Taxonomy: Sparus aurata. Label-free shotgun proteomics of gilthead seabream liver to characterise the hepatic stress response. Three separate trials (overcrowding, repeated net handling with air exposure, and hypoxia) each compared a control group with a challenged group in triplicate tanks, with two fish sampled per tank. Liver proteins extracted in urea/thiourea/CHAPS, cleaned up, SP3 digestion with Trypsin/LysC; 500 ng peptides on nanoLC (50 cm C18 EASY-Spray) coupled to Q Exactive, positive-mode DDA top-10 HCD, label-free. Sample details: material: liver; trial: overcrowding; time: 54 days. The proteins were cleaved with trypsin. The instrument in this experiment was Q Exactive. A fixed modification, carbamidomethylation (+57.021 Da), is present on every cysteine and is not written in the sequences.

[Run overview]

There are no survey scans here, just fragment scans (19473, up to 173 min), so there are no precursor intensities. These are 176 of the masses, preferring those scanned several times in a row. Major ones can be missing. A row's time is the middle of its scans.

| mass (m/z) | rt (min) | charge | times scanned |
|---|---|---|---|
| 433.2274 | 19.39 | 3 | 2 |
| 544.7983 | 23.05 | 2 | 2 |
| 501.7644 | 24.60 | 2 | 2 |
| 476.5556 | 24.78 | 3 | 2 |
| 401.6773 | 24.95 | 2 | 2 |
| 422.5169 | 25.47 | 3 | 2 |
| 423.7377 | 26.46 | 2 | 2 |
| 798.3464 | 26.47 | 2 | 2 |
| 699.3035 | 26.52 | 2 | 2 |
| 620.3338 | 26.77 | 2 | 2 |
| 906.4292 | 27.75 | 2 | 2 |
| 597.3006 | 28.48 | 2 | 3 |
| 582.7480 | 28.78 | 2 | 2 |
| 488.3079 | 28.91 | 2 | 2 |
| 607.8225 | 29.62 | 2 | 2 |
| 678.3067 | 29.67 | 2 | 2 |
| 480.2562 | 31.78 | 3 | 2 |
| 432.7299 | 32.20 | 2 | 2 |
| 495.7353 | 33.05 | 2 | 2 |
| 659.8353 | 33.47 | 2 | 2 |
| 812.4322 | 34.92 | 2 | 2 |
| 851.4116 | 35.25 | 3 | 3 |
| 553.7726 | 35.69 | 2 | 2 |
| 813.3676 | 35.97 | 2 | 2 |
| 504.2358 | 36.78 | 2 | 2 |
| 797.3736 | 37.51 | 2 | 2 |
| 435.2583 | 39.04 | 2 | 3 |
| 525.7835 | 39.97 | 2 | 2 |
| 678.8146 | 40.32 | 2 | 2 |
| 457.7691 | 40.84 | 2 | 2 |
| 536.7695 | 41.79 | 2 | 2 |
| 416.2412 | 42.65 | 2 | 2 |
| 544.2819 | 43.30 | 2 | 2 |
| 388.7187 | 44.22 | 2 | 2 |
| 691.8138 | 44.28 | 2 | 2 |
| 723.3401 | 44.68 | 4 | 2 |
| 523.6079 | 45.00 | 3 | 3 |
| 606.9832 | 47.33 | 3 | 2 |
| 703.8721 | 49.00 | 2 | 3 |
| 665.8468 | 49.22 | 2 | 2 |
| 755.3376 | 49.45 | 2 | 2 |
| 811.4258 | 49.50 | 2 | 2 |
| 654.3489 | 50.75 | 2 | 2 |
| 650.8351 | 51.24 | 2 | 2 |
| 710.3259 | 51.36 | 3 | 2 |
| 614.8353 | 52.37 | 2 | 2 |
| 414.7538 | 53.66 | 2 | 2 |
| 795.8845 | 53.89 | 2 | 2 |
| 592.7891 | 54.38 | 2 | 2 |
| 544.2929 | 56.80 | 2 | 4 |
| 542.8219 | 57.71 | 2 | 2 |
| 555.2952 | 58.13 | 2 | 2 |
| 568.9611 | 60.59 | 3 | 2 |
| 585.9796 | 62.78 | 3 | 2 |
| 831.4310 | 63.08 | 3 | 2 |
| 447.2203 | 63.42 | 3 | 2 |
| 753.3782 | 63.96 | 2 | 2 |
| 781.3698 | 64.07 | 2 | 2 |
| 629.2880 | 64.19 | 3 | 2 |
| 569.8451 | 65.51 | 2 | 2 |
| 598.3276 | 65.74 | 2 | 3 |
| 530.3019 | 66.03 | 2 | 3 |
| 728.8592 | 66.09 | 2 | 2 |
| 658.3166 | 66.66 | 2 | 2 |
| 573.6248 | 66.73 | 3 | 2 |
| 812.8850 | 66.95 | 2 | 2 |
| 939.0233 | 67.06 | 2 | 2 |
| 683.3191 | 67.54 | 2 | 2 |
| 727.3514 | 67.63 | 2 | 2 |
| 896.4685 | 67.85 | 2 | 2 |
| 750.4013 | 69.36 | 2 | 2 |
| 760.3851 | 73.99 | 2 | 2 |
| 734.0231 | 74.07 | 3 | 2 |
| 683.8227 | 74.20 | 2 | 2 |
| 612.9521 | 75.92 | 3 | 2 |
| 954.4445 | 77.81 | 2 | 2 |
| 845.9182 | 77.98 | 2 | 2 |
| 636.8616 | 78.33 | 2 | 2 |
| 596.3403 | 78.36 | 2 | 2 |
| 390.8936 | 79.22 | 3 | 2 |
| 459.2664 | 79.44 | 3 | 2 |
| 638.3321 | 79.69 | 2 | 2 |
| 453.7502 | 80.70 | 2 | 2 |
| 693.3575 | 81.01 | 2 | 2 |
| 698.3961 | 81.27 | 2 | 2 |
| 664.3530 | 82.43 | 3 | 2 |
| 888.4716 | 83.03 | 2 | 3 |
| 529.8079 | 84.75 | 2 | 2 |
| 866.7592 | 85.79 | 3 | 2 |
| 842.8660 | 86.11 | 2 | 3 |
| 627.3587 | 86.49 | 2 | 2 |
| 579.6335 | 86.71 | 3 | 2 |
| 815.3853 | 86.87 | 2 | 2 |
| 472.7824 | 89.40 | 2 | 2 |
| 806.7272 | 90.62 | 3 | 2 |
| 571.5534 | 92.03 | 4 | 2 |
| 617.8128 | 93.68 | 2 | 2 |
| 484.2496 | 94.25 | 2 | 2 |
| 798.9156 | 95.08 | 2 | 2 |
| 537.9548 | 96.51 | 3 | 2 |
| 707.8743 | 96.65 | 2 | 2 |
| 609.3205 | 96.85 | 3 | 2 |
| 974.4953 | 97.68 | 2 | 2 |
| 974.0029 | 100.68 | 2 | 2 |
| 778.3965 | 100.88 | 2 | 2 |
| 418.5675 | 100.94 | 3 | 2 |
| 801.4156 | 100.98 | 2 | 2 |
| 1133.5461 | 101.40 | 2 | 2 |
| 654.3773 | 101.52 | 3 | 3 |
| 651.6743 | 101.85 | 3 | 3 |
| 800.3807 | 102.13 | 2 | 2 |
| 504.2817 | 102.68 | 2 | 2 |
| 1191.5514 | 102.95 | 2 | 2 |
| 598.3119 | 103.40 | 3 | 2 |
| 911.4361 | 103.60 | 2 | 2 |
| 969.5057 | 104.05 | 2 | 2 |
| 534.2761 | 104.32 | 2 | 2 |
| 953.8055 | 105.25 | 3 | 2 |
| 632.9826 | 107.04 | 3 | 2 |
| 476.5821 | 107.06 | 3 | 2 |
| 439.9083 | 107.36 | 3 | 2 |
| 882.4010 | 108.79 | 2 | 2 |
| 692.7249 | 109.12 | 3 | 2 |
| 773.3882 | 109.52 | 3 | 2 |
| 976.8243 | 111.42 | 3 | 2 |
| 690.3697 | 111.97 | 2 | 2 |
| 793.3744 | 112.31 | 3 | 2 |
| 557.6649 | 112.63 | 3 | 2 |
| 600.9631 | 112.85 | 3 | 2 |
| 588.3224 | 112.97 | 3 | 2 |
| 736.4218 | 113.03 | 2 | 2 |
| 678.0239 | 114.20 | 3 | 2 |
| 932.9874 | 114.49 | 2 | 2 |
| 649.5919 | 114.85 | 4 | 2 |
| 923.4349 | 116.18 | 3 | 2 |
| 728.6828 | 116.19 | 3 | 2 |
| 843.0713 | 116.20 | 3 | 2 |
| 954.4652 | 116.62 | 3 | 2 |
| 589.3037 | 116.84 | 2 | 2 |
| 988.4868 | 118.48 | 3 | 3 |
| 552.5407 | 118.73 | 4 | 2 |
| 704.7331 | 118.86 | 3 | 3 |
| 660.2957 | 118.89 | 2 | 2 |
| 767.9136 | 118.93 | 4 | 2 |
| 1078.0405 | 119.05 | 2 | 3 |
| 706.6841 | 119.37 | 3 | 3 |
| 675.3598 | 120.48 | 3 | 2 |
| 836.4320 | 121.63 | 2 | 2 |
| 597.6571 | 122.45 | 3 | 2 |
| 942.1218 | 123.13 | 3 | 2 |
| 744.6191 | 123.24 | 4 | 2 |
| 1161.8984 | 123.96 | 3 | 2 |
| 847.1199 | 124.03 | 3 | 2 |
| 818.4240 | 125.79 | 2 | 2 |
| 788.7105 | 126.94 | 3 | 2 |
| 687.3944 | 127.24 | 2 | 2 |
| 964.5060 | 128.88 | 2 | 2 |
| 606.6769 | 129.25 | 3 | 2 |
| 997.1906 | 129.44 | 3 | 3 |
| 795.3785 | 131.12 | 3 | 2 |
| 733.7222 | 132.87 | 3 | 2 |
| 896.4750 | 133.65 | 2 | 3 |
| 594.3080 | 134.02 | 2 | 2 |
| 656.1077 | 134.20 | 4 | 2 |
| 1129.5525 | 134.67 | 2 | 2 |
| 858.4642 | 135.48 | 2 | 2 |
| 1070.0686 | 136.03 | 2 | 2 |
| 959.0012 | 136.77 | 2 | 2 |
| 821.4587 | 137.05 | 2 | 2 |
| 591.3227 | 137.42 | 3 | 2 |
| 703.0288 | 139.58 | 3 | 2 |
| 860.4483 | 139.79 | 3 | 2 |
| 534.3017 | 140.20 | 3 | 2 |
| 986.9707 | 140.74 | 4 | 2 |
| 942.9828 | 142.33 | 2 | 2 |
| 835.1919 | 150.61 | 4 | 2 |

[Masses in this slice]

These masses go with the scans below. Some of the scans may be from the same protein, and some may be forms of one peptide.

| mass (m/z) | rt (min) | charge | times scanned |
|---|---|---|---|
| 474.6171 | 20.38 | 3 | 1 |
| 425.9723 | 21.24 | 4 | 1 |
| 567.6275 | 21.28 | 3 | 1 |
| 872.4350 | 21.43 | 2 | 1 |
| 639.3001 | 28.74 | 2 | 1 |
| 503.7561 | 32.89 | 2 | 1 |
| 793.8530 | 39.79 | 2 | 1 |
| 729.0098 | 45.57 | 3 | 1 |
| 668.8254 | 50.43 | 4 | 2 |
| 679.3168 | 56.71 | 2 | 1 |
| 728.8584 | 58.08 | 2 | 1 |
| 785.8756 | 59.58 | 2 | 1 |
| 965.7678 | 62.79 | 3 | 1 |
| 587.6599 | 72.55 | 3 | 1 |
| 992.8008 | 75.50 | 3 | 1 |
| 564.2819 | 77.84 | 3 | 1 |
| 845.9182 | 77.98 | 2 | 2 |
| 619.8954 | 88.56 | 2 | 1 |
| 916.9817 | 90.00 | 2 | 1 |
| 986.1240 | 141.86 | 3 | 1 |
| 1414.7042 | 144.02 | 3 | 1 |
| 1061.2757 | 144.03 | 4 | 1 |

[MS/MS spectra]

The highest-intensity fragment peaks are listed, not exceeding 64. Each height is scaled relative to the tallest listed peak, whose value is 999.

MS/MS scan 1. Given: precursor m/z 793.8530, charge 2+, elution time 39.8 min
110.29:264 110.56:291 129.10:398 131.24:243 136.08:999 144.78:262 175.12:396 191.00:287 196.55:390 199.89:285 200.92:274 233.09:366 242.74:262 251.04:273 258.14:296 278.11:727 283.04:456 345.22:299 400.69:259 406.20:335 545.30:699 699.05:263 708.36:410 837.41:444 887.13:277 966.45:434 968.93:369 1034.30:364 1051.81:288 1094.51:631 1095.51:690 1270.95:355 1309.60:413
Assignments:
136.08 → Y immonium
175.12 → y1
278.11 → b2
345.22 → y3
545.30 → y5
708.36 → y6
837.41 → y7
966.45 → y8
1094.51 → y9
1095.51 → y9 isotope
1309.60 → y11
Match: YNSQQEEYEAAVR, probability 90%
Source protein: Desmoplakin (DSP, A0A671Y523)

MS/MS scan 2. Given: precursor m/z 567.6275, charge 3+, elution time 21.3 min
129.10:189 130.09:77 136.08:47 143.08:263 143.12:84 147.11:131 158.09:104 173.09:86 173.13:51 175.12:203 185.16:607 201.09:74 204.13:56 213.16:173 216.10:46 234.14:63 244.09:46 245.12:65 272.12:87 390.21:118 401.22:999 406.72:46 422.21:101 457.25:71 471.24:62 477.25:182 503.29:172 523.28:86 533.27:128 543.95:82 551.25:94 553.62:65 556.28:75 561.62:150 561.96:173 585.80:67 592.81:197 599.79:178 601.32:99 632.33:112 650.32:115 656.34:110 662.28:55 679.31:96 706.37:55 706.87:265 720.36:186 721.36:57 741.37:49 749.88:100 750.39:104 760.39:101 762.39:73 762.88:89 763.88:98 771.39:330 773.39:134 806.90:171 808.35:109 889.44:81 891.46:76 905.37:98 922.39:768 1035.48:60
Assignments:
143.08 → b2
158.09 → y1-NH3
175.12 → y1
245.12 → y2-NH3
272.12 → b3
390.21 → y3
406.72 → b7++
471.24 → b8++
477.25 → y11+++
503.29 → y4
523.28 → y8++
543.95 → y13+++
561.62 → precursor-H2O+++
561.96 → precursor-NH3+++
592.81 → y9-NH3++
599.79 → b10++
601.32 → y9++
632.33 → y5
650.32 → y10-NH3++
656.34 → b6
706.37 → y11-H2O++
706.87 → y11-NH3++
720.36 → b12++
760.39 → y6
763.88 → b13++
771.39 → y12-NH3++
806.90 → y13-NH3++
889.44 → y7
Match: AAELDRREQEIQSR, probability 99%
Source protein: Secretory carrier-associated membrane protein (SCAMP2, A0A671X9Q5)

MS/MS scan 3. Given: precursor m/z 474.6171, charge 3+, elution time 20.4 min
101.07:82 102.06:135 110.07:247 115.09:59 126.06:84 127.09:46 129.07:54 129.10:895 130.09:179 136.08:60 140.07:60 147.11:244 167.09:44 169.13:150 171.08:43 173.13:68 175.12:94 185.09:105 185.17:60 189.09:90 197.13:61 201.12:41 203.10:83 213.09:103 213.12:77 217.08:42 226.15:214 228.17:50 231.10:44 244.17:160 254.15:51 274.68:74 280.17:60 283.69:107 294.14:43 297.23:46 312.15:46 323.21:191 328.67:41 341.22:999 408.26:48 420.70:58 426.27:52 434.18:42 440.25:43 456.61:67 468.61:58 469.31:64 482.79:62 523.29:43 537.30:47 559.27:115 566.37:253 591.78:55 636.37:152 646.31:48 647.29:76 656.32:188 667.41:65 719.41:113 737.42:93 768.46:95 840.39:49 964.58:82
Assignments:
102.06 → a1
129.10 → y1-H2O
130.09 → y1-NH3
147.11 → y1
169.13 → internal PV-CO
173.13 → internal TV-CO
197.13 → internal PV
201.12 → internal TV
203.10 → a2
213.09 → b2-H2O
226.15 → y2-H2O
228.17 → internal VK
231.10 → b2
244.17 → y2
283.69 → y5++
312.15 → b3-H2O
323.21 → y3-H2O
341.22 → y3
426.27 → internal TVKP
440.25 → b4-H2O
468.61 → precursor-H2O+++
469.31 → y4
482.79 → y9++
566.37 → y5
636.37 → b6-H2O
667.41 → y6
737.42 → b7-H2O
768.46 → y7
964.58 → y9
Match: ETVKPVTTPKPPK, probability 99%
Source protein: Desmoplakin (DSP, A0A671Y523)

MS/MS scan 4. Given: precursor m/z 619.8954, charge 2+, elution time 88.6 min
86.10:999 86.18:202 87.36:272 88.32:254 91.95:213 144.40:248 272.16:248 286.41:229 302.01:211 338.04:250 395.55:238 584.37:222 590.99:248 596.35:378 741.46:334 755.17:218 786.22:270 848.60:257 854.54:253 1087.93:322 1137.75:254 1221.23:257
Assignments:
86.10 → L/I immonium
272.16 → b3
741.46 → y6
854.54 → y7
1137.75 → y10
Match: TGLILLPLRDK, probability 90%
Source protein: Desmoplakin (DSP, A0A671Y523)

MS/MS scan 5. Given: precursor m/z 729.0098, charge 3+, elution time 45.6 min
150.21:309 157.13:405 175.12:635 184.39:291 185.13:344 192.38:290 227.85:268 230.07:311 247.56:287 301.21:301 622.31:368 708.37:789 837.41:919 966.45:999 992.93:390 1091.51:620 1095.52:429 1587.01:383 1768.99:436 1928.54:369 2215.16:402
Relative to scan 1, the neutral mass is about 598.32 Da heavier. Recurring here: that scan's y1, y6, y7 and y8.
Assignments:
157.13 → a2
175.12 → y1
185.13 → b2
708.37 → y6
837.41 → y7
966.45 → y8
1091.51 → b9
Match: LAEERYNSQQEEYEAAVR, probability 90%
Source protein: Desmoplakin (DSP, A0A671Y523)

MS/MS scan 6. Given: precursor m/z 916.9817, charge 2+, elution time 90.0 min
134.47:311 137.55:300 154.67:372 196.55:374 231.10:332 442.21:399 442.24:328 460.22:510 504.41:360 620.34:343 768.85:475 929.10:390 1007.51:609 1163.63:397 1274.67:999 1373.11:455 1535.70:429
Assignments:
460.22 → internal PSFGA
620.34 → y6
1007.51 → y10
1274.67 → y13
Match: VPSFGAPAVAQSTPSAAFK, probability 60% / another sequence or form, probability 40%
Source protein: E3 SUMO-protein ligase RanBP2 (RANBP2, A0A671X3V7), if the peptide is right

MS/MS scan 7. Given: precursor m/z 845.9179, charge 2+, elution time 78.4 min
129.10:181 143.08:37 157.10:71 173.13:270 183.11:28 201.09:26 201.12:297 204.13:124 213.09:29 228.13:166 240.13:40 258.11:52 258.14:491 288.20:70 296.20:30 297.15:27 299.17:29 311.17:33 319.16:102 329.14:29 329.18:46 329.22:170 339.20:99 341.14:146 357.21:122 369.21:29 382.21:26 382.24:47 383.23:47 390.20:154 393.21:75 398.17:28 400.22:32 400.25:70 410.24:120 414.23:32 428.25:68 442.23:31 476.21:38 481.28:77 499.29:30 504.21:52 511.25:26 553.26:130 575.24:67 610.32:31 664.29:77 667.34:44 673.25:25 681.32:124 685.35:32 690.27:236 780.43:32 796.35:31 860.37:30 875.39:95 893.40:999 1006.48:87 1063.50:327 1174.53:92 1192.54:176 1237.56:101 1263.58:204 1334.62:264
Assignments:
129.10 → y1-H2O
143.08 → internal AA
157.10 → internal GV
173.13 → a2
183.11 → b2-H2O
201.09 → internal AE
201.12 → b2
204.13 → y2
213.09 → internal PD
228.13 → internal GVA
240.13 → b3-H2O
258.11 → internal AEG
258.14 → b3
299.17 → internal GVAA
319.16 → y3
329.14 → internal AAEG
329.22 → a4
339.20 → b4-H2O
341.14 → internal PDQ
357.21 → b4
390.20 → y4
400.25 → a5
410.24 → b5-H2O
428.25 → b5
481.28 → b6-H2O
499.29 → b6
504.21 → internal PDQY
553.26 → y5
575.24 → internal PDQYA
610.32 → b7-H2O
664.29 → y6-NH3
667.34 → b8-H2O
681.32 → y6
685.35 → b8
690.27 → internal PDQYAD
780.43 → b9-H2O
796.35 → y7
875.39 → y8-H2O
893.40 → y8
1006.48 → y9
1063.50 → y10
1174.53 → y11-H2O
1192.54 → y11
1263.58 → y12
1334.62 → y13
Match: SLGVAAEGLPDQYADGK, probability 99%
Source protein: Glycine N-methyltransferase (GNMT, A0A671WPK4)

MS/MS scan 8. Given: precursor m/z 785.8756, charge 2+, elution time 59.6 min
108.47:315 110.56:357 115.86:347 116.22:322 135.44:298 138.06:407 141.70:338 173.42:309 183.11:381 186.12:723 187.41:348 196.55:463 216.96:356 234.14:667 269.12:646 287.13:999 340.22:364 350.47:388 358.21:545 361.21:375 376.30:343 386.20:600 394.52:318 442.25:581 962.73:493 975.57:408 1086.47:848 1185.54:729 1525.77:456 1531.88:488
Assignments:
234.14 → y2
269.12 → b3-H2O
287.13 → b3
358.21 → a4
386.20 → b4
1086.47 → y9
1185.54 → y10
Match: ATNVVMNYSEVESK, probability 90%
Source protein: Clathrin interactor 1a (clint1a, A0A671Z374)

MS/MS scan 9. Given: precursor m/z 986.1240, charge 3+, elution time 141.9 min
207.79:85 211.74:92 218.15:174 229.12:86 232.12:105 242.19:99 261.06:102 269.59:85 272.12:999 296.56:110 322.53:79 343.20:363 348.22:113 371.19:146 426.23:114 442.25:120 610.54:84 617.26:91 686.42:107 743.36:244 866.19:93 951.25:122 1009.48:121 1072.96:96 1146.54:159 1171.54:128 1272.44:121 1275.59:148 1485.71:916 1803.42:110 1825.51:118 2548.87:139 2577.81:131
Assignments:
218.15 → y2
229.12 → internal EV
272.12 → b3
343.20 → a4
371.19 → b4
617.26 → b6
743.36 → y13++
1009.48 → y9
1146.54 → y10
1275.59 → y11
1485.71 → y13
Match: VGDVMDTEFSGFSVPLEHSFEVDDVAK, probability 90%
Source protein: ER membrane protein complex subunit 10 (emc10, A0A671XJ93)

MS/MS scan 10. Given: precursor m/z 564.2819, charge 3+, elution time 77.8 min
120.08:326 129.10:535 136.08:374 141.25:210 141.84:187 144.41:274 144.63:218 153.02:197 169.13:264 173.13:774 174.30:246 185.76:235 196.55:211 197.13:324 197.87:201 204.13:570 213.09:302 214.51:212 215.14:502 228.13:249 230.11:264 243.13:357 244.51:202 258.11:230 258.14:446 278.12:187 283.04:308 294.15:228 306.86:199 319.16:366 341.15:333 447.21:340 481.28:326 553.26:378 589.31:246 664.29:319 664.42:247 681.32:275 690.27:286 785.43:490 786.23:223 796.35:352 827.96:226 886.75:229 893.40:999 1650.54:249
Same neutral mass as scan 7, at another charge. Shared peaks include scan 7's b3, y2, y3, y5, y6, y7 and y8.
Assignments:
129.10 → y1-H2O
136.08 → Y immonium
173.13 → a2
204.13 → y2
228.13 → internal GVA
258.11 → internal AEG
258.14 → b3
319.16 → y3
341.15 → internal PDQ
447.21 → y8++
481.28 → b6-H2O
553.26 → y5
664.29 → y6-NH3
681.32 → y6
690.27 → internal PDQYAD
796.35 → y7
893.40 → y8
Match: SLGVAAEGLPDQYADGK, probability 90%
Source protein: Glycine N-methyltransferase (GNMT, A0A671WPK4)

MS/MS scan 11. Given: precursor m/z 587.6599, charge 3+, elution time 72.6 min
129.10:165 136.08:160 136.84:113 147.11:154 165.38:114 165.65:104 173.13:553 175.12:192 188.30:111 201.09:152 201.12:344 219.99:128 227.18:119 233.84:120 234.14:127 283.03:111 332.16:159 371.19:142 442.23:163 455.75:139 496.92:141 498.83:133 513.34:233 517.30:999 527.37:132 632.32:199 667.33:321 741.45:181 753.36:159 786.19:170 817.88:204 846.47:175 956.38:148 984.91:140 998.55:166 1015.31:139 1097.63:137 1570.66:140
Assignments:
129.10 → y1-H2O
147.11 → y1
234.14 → y2
371.19 → internal PSVS
513.34 → b5
517.30 → y5
632.32 → y6
741.45 → b7
846.47 → y8
998.55 → b10-H2O
Match: KGTLLIDSSTIDPSVSK, probability 90%
Source protein: 3-hydroxyisobutyrate dehydrogenase (hibadha, A0A671Y5D6)

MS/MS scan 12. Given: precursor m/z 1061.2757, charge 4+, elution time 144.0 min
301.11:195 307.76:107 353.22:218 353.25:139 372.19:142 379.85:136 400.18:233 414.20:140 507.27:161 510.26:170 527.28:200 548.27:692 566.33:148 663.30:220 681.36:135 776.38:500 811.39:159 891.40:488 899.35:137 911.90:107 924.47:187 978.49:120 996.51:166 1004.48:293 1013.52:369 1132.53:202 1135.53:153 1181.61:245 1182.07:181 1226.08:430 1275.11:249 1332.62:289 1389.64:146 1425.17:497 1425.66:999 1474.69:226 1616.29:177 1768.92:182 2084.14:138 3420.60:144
Assignments:
301.11 → internal GQD
353.22 → internal IAPA
372.19 → y3-H2O
400.18 → internal VGQD
414.20 → b4
510.26 → b5-NH3
527.28 → b5
548.27 → y5
566.33 → internal PALVGQ
663.30 → y6
776.38 → y7
811.39 → b8-H2O
891.40 → y8
924.47 → b9-H2O
996.51 → b10-NH3
1004.48 → y9
1013.52 → b10
1132.53 → y19++
1135.53 → y10
1181.61 → b12
1182.07 → y20++
1275.11 → y22++
1332.62 → y23++
1425.17 → y25++
1425.66 → y25++ isotope
1474.69 → y26++
Match: AVENINSTIAPALVGQDVSVVEQERIDQMMLDLDGTENK, probability 90%
Source protein: phosphopyruvate hydratase (eno1b, A0A671XLL4)

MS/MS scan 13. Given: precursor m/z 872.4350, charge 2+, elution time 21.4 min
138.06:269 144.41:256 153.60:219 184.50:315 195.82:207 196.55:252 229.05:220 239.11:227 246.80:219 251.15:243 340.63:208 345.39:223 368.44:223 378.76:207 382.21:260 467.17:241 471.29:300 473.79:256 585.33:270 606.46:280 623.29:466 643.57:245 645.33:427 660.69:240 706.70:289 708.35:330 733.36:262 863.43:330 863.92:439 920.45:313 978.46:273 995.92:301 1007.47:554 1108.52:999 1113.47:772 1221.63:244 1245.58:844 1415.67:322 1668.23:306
Assignments:
239.11 → internal HT
251.15 → internal LH
623.29 → y12++
645.33 → y6
708.35 → y14++
863.43 → precursor-H2O++
863.92 → precursor-NH3++
920.45 → y9
1007.47 → y10
1108.52 → y11
1245.58 → y12
Match: SVAAGLHTSSTSPTGQSR, probability 90%
Source protein: Lamin L3 (lmnl3, A0A671UES5)

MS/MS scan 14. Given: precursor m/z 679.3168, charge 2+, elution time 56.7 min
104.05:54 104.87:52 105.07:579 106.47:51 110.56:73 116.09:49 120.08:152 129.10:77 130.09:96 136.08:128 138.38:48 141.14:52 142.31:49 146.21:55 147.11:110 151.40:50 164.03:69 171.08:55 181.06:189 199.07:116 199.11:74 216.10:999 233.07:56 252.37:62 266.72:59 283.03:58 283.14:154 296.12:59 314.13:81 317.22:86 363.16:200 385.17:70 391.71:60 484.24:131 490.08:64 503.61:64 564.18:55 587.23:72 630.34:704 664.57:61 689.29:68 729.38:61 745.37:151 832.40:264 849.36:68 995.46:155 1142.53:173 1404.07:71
Assignments:
120.08 → F immonium
129.10 → y1-H2O
130.09 → y1-NH3
136.08 → Y immonium
147.11 → y1
199.07 → b2-NH3
199.11 → internal PT
216.10 → b2
296.12 → internal DPT-H2O
314.13 → internal DPT
317.22 → y3
363.16 → b3
385.17 → internal PTDA
484.24 → internal PTDAV
630.34 → y6
745.37 → y7
832.40 → y8
995.46 → y9
1142.53 → y10
Match: SQFYSDPTDAVK, probability 99%
Source protein: Succinyl-CoA:3-ketoacid-coenzyme A transferase (OXCT2, A0A671V3I3)

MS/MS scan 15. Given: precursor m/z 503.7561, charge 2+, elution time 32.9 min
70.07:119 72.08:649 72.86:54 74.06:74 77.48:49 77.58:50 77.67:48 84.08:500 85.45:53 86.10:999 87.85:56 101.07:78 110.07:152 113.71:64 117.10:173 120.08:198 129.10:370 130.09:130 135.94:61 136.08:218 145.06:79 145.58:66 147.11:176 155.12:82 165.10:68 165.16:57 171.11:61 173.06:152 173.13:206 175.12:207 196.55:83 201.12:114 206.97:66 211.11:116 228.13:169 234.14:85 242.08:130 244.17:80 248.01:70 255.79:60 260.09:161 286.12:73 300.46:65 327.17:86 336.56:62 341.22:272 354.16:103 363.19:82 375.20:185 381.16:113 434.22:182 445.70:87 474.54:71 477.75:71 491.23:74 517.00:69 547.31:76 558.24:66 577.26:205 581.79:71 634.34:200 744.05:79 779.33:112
Assignments:
84.08 → K-NH3 immonium
86.10 → L/I immonium
129.10 → y1-H2O
130.09 → y1-NH3
145.06 → a2
147.11 → y1
173.06 → b2
242.08 → b3-H2O
260.09 → b3
363.19 → y3
434.22 → y4
547.31 → y5
634.34 → y6
Match: DGSISIASEK, probability 99%
Source protein: Succinyl-CoA:3-ketoacid-coenzyme A transferase (OXCT2, A0A671V3I3)

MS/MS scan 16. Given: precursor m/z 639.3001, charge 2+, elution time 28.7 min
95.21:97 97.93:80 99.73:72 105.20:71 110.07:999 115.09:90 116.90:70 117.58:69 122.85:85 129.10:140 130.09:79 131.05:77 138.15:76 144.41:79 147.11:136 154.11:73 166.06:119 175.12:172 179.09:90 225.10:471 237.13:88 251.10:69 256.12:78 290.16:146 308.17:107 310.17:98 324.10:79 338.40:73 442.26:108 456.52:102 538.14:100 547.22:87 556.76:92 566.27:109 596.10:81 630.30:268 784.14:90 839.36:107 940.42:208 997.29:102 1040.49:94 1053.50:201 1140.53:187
Assignments:
110.07 → H immonium
175.12 → y1
225.10 → b2
566.27 → y4
630.30 → precursor-H2O++
839.36 → y7
940.42 → y8
1053.50 → y9
1140.53 → y10
Match: HSLTGSEYPMR, probability 99%
Source protein: Galactokinase (galk1, A0A671VEI1)

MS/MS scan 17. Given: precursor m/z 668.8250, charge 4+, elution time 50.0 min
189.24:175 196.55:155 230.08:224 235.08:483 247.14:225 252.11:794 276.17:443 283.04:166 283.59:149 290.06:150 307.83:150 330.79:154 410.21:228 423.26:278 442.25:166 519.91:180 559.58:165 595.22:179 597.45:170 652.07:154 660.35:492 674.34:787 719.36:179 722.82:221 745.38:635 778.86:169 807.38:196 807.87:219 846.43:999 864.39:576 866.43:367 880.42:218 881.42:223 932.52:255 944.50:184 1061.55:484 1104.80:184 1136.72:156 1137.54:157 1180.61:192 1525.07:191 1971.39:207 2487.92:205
Assignments:
235.08 → b2-NH3
252.11 → b2
674.34 → y7
745.38 → y8
778.86 → b15++
807.38 → b16++
807.87 → b16++ isotope
846.43 → y9
864.39 → b17++
Match: NHGGPTDAERHVGDLGNVTAGADNVAK, probability 90%
Source protein: Superoxide dismutase [Cu-Zn] (Cu-Zn-SOD, M9NZV8)

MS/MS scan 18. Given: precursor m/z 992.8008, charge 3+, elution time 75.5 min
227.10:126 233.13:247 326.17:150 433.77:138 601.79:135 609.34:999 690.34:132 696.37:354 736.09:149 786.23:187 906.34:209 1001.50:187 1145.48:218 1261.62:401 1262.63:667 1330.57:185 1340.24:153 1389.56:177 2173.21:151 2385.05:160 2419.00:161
Assignments:
227.10 → internal PE
326.17 → internal PEV
609.34 → y6
690.34 → b6
696.37 → y7
1001.50 → y10
1145.48 → b10-H2O
1261.62 → y12
1389.56 → b12
Match: EKPYTADQDDPEVVQPYAAYSPPGNPK, probability 60% / another sequence or form, probability 40%
Source protein: Aminopeptidase NAALADL1 (NAALADL1, A0A671WYT7), if the peptide is right

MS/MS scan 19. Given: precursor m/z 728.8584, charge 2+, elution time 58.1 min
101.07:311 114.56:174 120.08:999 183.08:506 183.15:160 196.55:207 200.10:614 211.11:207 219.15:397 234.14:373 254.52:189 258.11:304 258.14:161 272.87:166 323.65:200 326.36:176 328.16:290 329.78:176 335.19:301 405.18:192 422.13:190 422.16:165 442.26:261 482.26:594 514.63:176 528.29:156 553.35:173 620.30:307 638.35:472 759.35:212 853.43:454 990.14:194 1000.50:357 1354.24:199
Assignments:
101.07 → Q immonium
120.08 → F immonium
183.08 → b2-NH3
200.10 → b2
234.14 → y2
258.11 → internal QE
328.16 → b3
335.19 → y3
405.18 → internal QEF
482.26 → y4
620.30 → y11-H2O++
638.35 → y6
853.43 → y8
1000.50 → y9
Match: AQQEFSQGVFTSK, probability 99%
Source protein: Secretory carrier-associated membrane protein (SCAMP2, A0A671X9Q5)

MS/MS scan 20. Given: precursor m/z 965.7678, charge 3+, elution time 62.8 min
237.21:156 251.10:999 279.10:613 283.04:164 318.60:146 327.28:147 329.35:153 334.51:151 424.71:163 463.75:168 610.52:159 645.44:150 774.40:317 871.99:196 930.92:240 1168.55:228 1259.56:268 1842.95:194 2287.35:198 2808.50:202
Assignments:
251.10 → a2
279.10 → b2
774.40 → y7
930.92 → y17++
1168.55 → y11
1259.56 → y23++
Match: DYVATEQLDGDNKYDAGEHGLQEAEK, probability 60% / another sequence or form, probability 40%
Source protein: Ubiquitin carboxyl-terminal hydrolase 7 (USP7, A0A671XK44), if the peptide is right

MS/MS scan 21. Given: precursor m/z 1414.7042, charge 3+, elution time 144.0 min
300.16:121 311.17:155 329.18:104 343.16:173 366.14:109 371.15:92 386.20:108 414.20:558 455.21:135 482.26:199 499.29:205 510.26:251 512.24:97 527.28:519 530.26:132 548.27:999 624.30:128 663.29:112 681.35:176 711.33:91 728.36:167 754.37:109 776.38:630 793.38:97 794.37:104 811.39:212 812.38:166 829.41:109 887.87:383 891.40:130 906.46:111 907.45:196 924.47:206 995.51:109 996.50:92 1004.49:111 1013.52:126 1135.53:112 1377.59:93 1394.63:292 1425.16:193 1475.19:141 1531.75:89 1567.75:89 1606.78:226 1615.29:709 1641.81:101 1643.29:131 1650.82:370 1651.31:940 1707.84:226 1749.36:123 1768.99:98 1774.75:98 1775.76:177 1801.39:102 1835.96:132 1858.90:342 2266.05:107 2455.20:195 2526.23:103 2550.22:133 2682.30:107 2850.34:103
Same neutral mass as scan 12, in a different charge state and at about the same time. Shared peaks include that scan's b10, y5, y6, y7, y8, y9, y10 and y25++.
Assignments:
300.16 → b3
343.16 → internal VEN
386.20 → a4
414.20 → b4
499.29 → a5
510.26 → b5-NH3
527.28 → b5
530.26 → y5-H2O
548.27 → y5
624.30 → b6-NH3
663.29 → y6
711.33 → b7-NH3
728.36 → b7
776.38 → y7
811.39 → b8-H2O
812.38 → b8-NH3
829.41 → b8
891.40 → y8
924.47 → b9-H2O
995.51 → b10-H2O
996.50 → b10-NH3
1004.49 → y9
1013.52 → b10
1135.53 → y10
1377.59 → y12-NH3
1394.63 → y12
1425.16 → y25++
1606.78 → y29-NH3++
1615.29 → y29++
1641.81 → y30-H2O++
1650.82 → y30++
1651.31 → y30++ isotope
1749.36 → y32-NH3++
1801.39 → y33++
Match: AVENINSTIAPALVGQDVSVVEQERIDQMMLDLDGTENK, probability 90%
Source protein: phosphopyruvate hydratase (eno1b, A0A671XLL4)

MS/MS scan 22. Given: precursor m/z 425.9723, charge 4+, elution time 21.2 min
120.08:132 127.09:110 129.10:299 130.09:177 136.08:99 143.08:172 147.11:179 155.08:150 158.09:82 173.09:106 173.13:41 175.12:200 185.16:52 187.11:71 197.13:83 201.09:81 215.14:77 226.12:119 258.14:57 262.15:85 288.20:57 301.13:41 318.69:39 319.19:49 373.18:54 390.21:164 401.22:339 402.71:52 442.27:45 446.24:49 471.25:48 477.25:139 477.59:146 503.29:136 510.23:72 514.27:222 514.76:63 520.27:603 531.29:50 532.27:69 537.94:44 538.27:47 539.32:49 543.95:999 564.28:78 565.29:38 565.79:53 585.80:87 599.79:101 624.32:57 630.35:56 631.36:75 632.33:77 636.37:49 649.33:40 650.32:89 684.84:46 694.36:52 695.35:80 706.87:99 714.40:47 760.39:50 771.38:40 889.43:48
Same neutral mass as scan 2, in a different charge state and at about the same time. Recurring here: scan 2's y1, y3, y4, y5, y6, y7, y11+++ and y13+++.
Assignments:
143.08 → b2
158.09 → y1-NH3
173.09 → internal AE-CO
175.12 → y1
201.09 → internal AE
262.15 → y2
373.18 → y3-NH3
390.21 → y3
401.22 → y9+++
477.25 → y11+++
477.59 → y11+++ isotope
503.29 → y4
514.27 → y8-H2O++
514.76 → y8-NH3++
520.27 → y12+++
543.95 → y13+++
599.79 → b10++
632.33 → y5
650.32 → y10-NH3++
706.87 → y11-NH3++
760.39 → y6
771.38 → y12-NH3++
889.43 → y7
Match: AAELDRREQEIQSR, probability 99%
Source protein: Secretory carrier-associated membrane protein (SCAMP2, A0A671X9Q5)

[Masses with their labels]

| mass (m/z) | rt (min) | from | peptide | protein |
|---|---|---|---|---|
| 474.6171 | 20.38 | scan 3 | ETVKPVTTPKPPK | DSP |
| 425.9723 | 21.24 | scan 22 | AAELDRREQEIQSR | SCAMP2 |
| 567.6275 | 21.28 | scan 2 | AAELDRREQEIQSR | SCAMP2 |
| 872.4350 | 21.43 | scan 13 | SVAAGLHTSSTSPTGQSR | lmnl3 |
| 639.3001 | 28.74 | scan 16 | HSLTGSEYPMR | galk1 |
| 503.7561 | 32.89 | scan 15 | DGSISIASEK | OXCT2 |
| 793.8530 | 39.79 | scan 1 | YNSQQEEYEAAVR | DSP |
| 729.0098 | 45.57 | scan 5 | LAEERYNSQQEEYEAAVR | DSP |
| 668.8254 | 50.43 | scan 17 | NHGGPTDAERHVGDLGNVTAGADNVAK | Cu-Zn-SOD |
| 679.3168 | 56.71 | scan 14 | SQFYSDPTDAVK | OXCT2 |
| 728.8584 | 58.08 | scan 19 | AQQEFSQGVFTSK | SCAMP2 |
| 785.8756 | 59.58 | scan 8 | ATNVVMNYSEVESK | clint1a |
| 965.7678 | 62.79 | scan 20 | DYVATEQLDGDNKYDAGEHGLQEAEK (uncertain) | USP7, if the peptide is right |
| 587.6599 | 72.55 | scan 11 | KGTLLIDSSTIDPSVSK | hibadha |
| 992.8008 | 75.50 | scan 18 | EKPYTADQDDPEVVQPYAAYSPPGNPK (uncertain) | NAALADL1, if the peptide is right |
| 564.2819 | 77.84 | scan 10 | SLGVAAEGLPDQYADGK | GNMT |
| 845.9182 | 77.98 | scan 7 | SLGVAAEGLPDQYADGK | GNMT |
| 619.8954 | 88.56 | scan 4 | TGLILLPLRDK | DSP |
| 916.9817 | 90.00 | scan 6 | VPSFGAPAVAQSTPSAAFK (uncertain) | RANBP2, if the peptide is right |
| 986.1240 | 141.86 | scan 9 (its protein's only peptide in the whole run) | VGDVMDTEFSGFSVPLEHSFEVDDVAK | emc10 (rests on one peptide) |
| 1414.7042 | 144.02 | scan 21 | AVENINSTIAPALVGQDVSVVEQERIDQMMLDLDGTENK | eno1b |
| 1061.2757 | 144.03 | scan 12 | AVENINSTIAPALVGQDVSVVEQERIDQMMLDLDGTENK | eno1b |

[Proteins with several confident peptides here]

- Scans 1, 3, 4 and 5: 4 peptides of Desmoplakin (DSP, A0A671Y523). These scans cover residues 648-660, 1132-1149 and 2284-2294 of its 2715 residues.
- Scans 2, 19 and 22: 2 peptides of Secretory carrier-associated membrane protein (SCAMP2, A0A671X9Q5). These scans cover residues 93-106 and 294-306 of its 328 residues.
- Scans 14 and 15: 2 peptides of Succinyl-CoA:3-ketoacid-coenzyme A transferase (OXCT2, A0A671V3I3). These scans cover residues 49-60 and 186-195 of its 527 residues.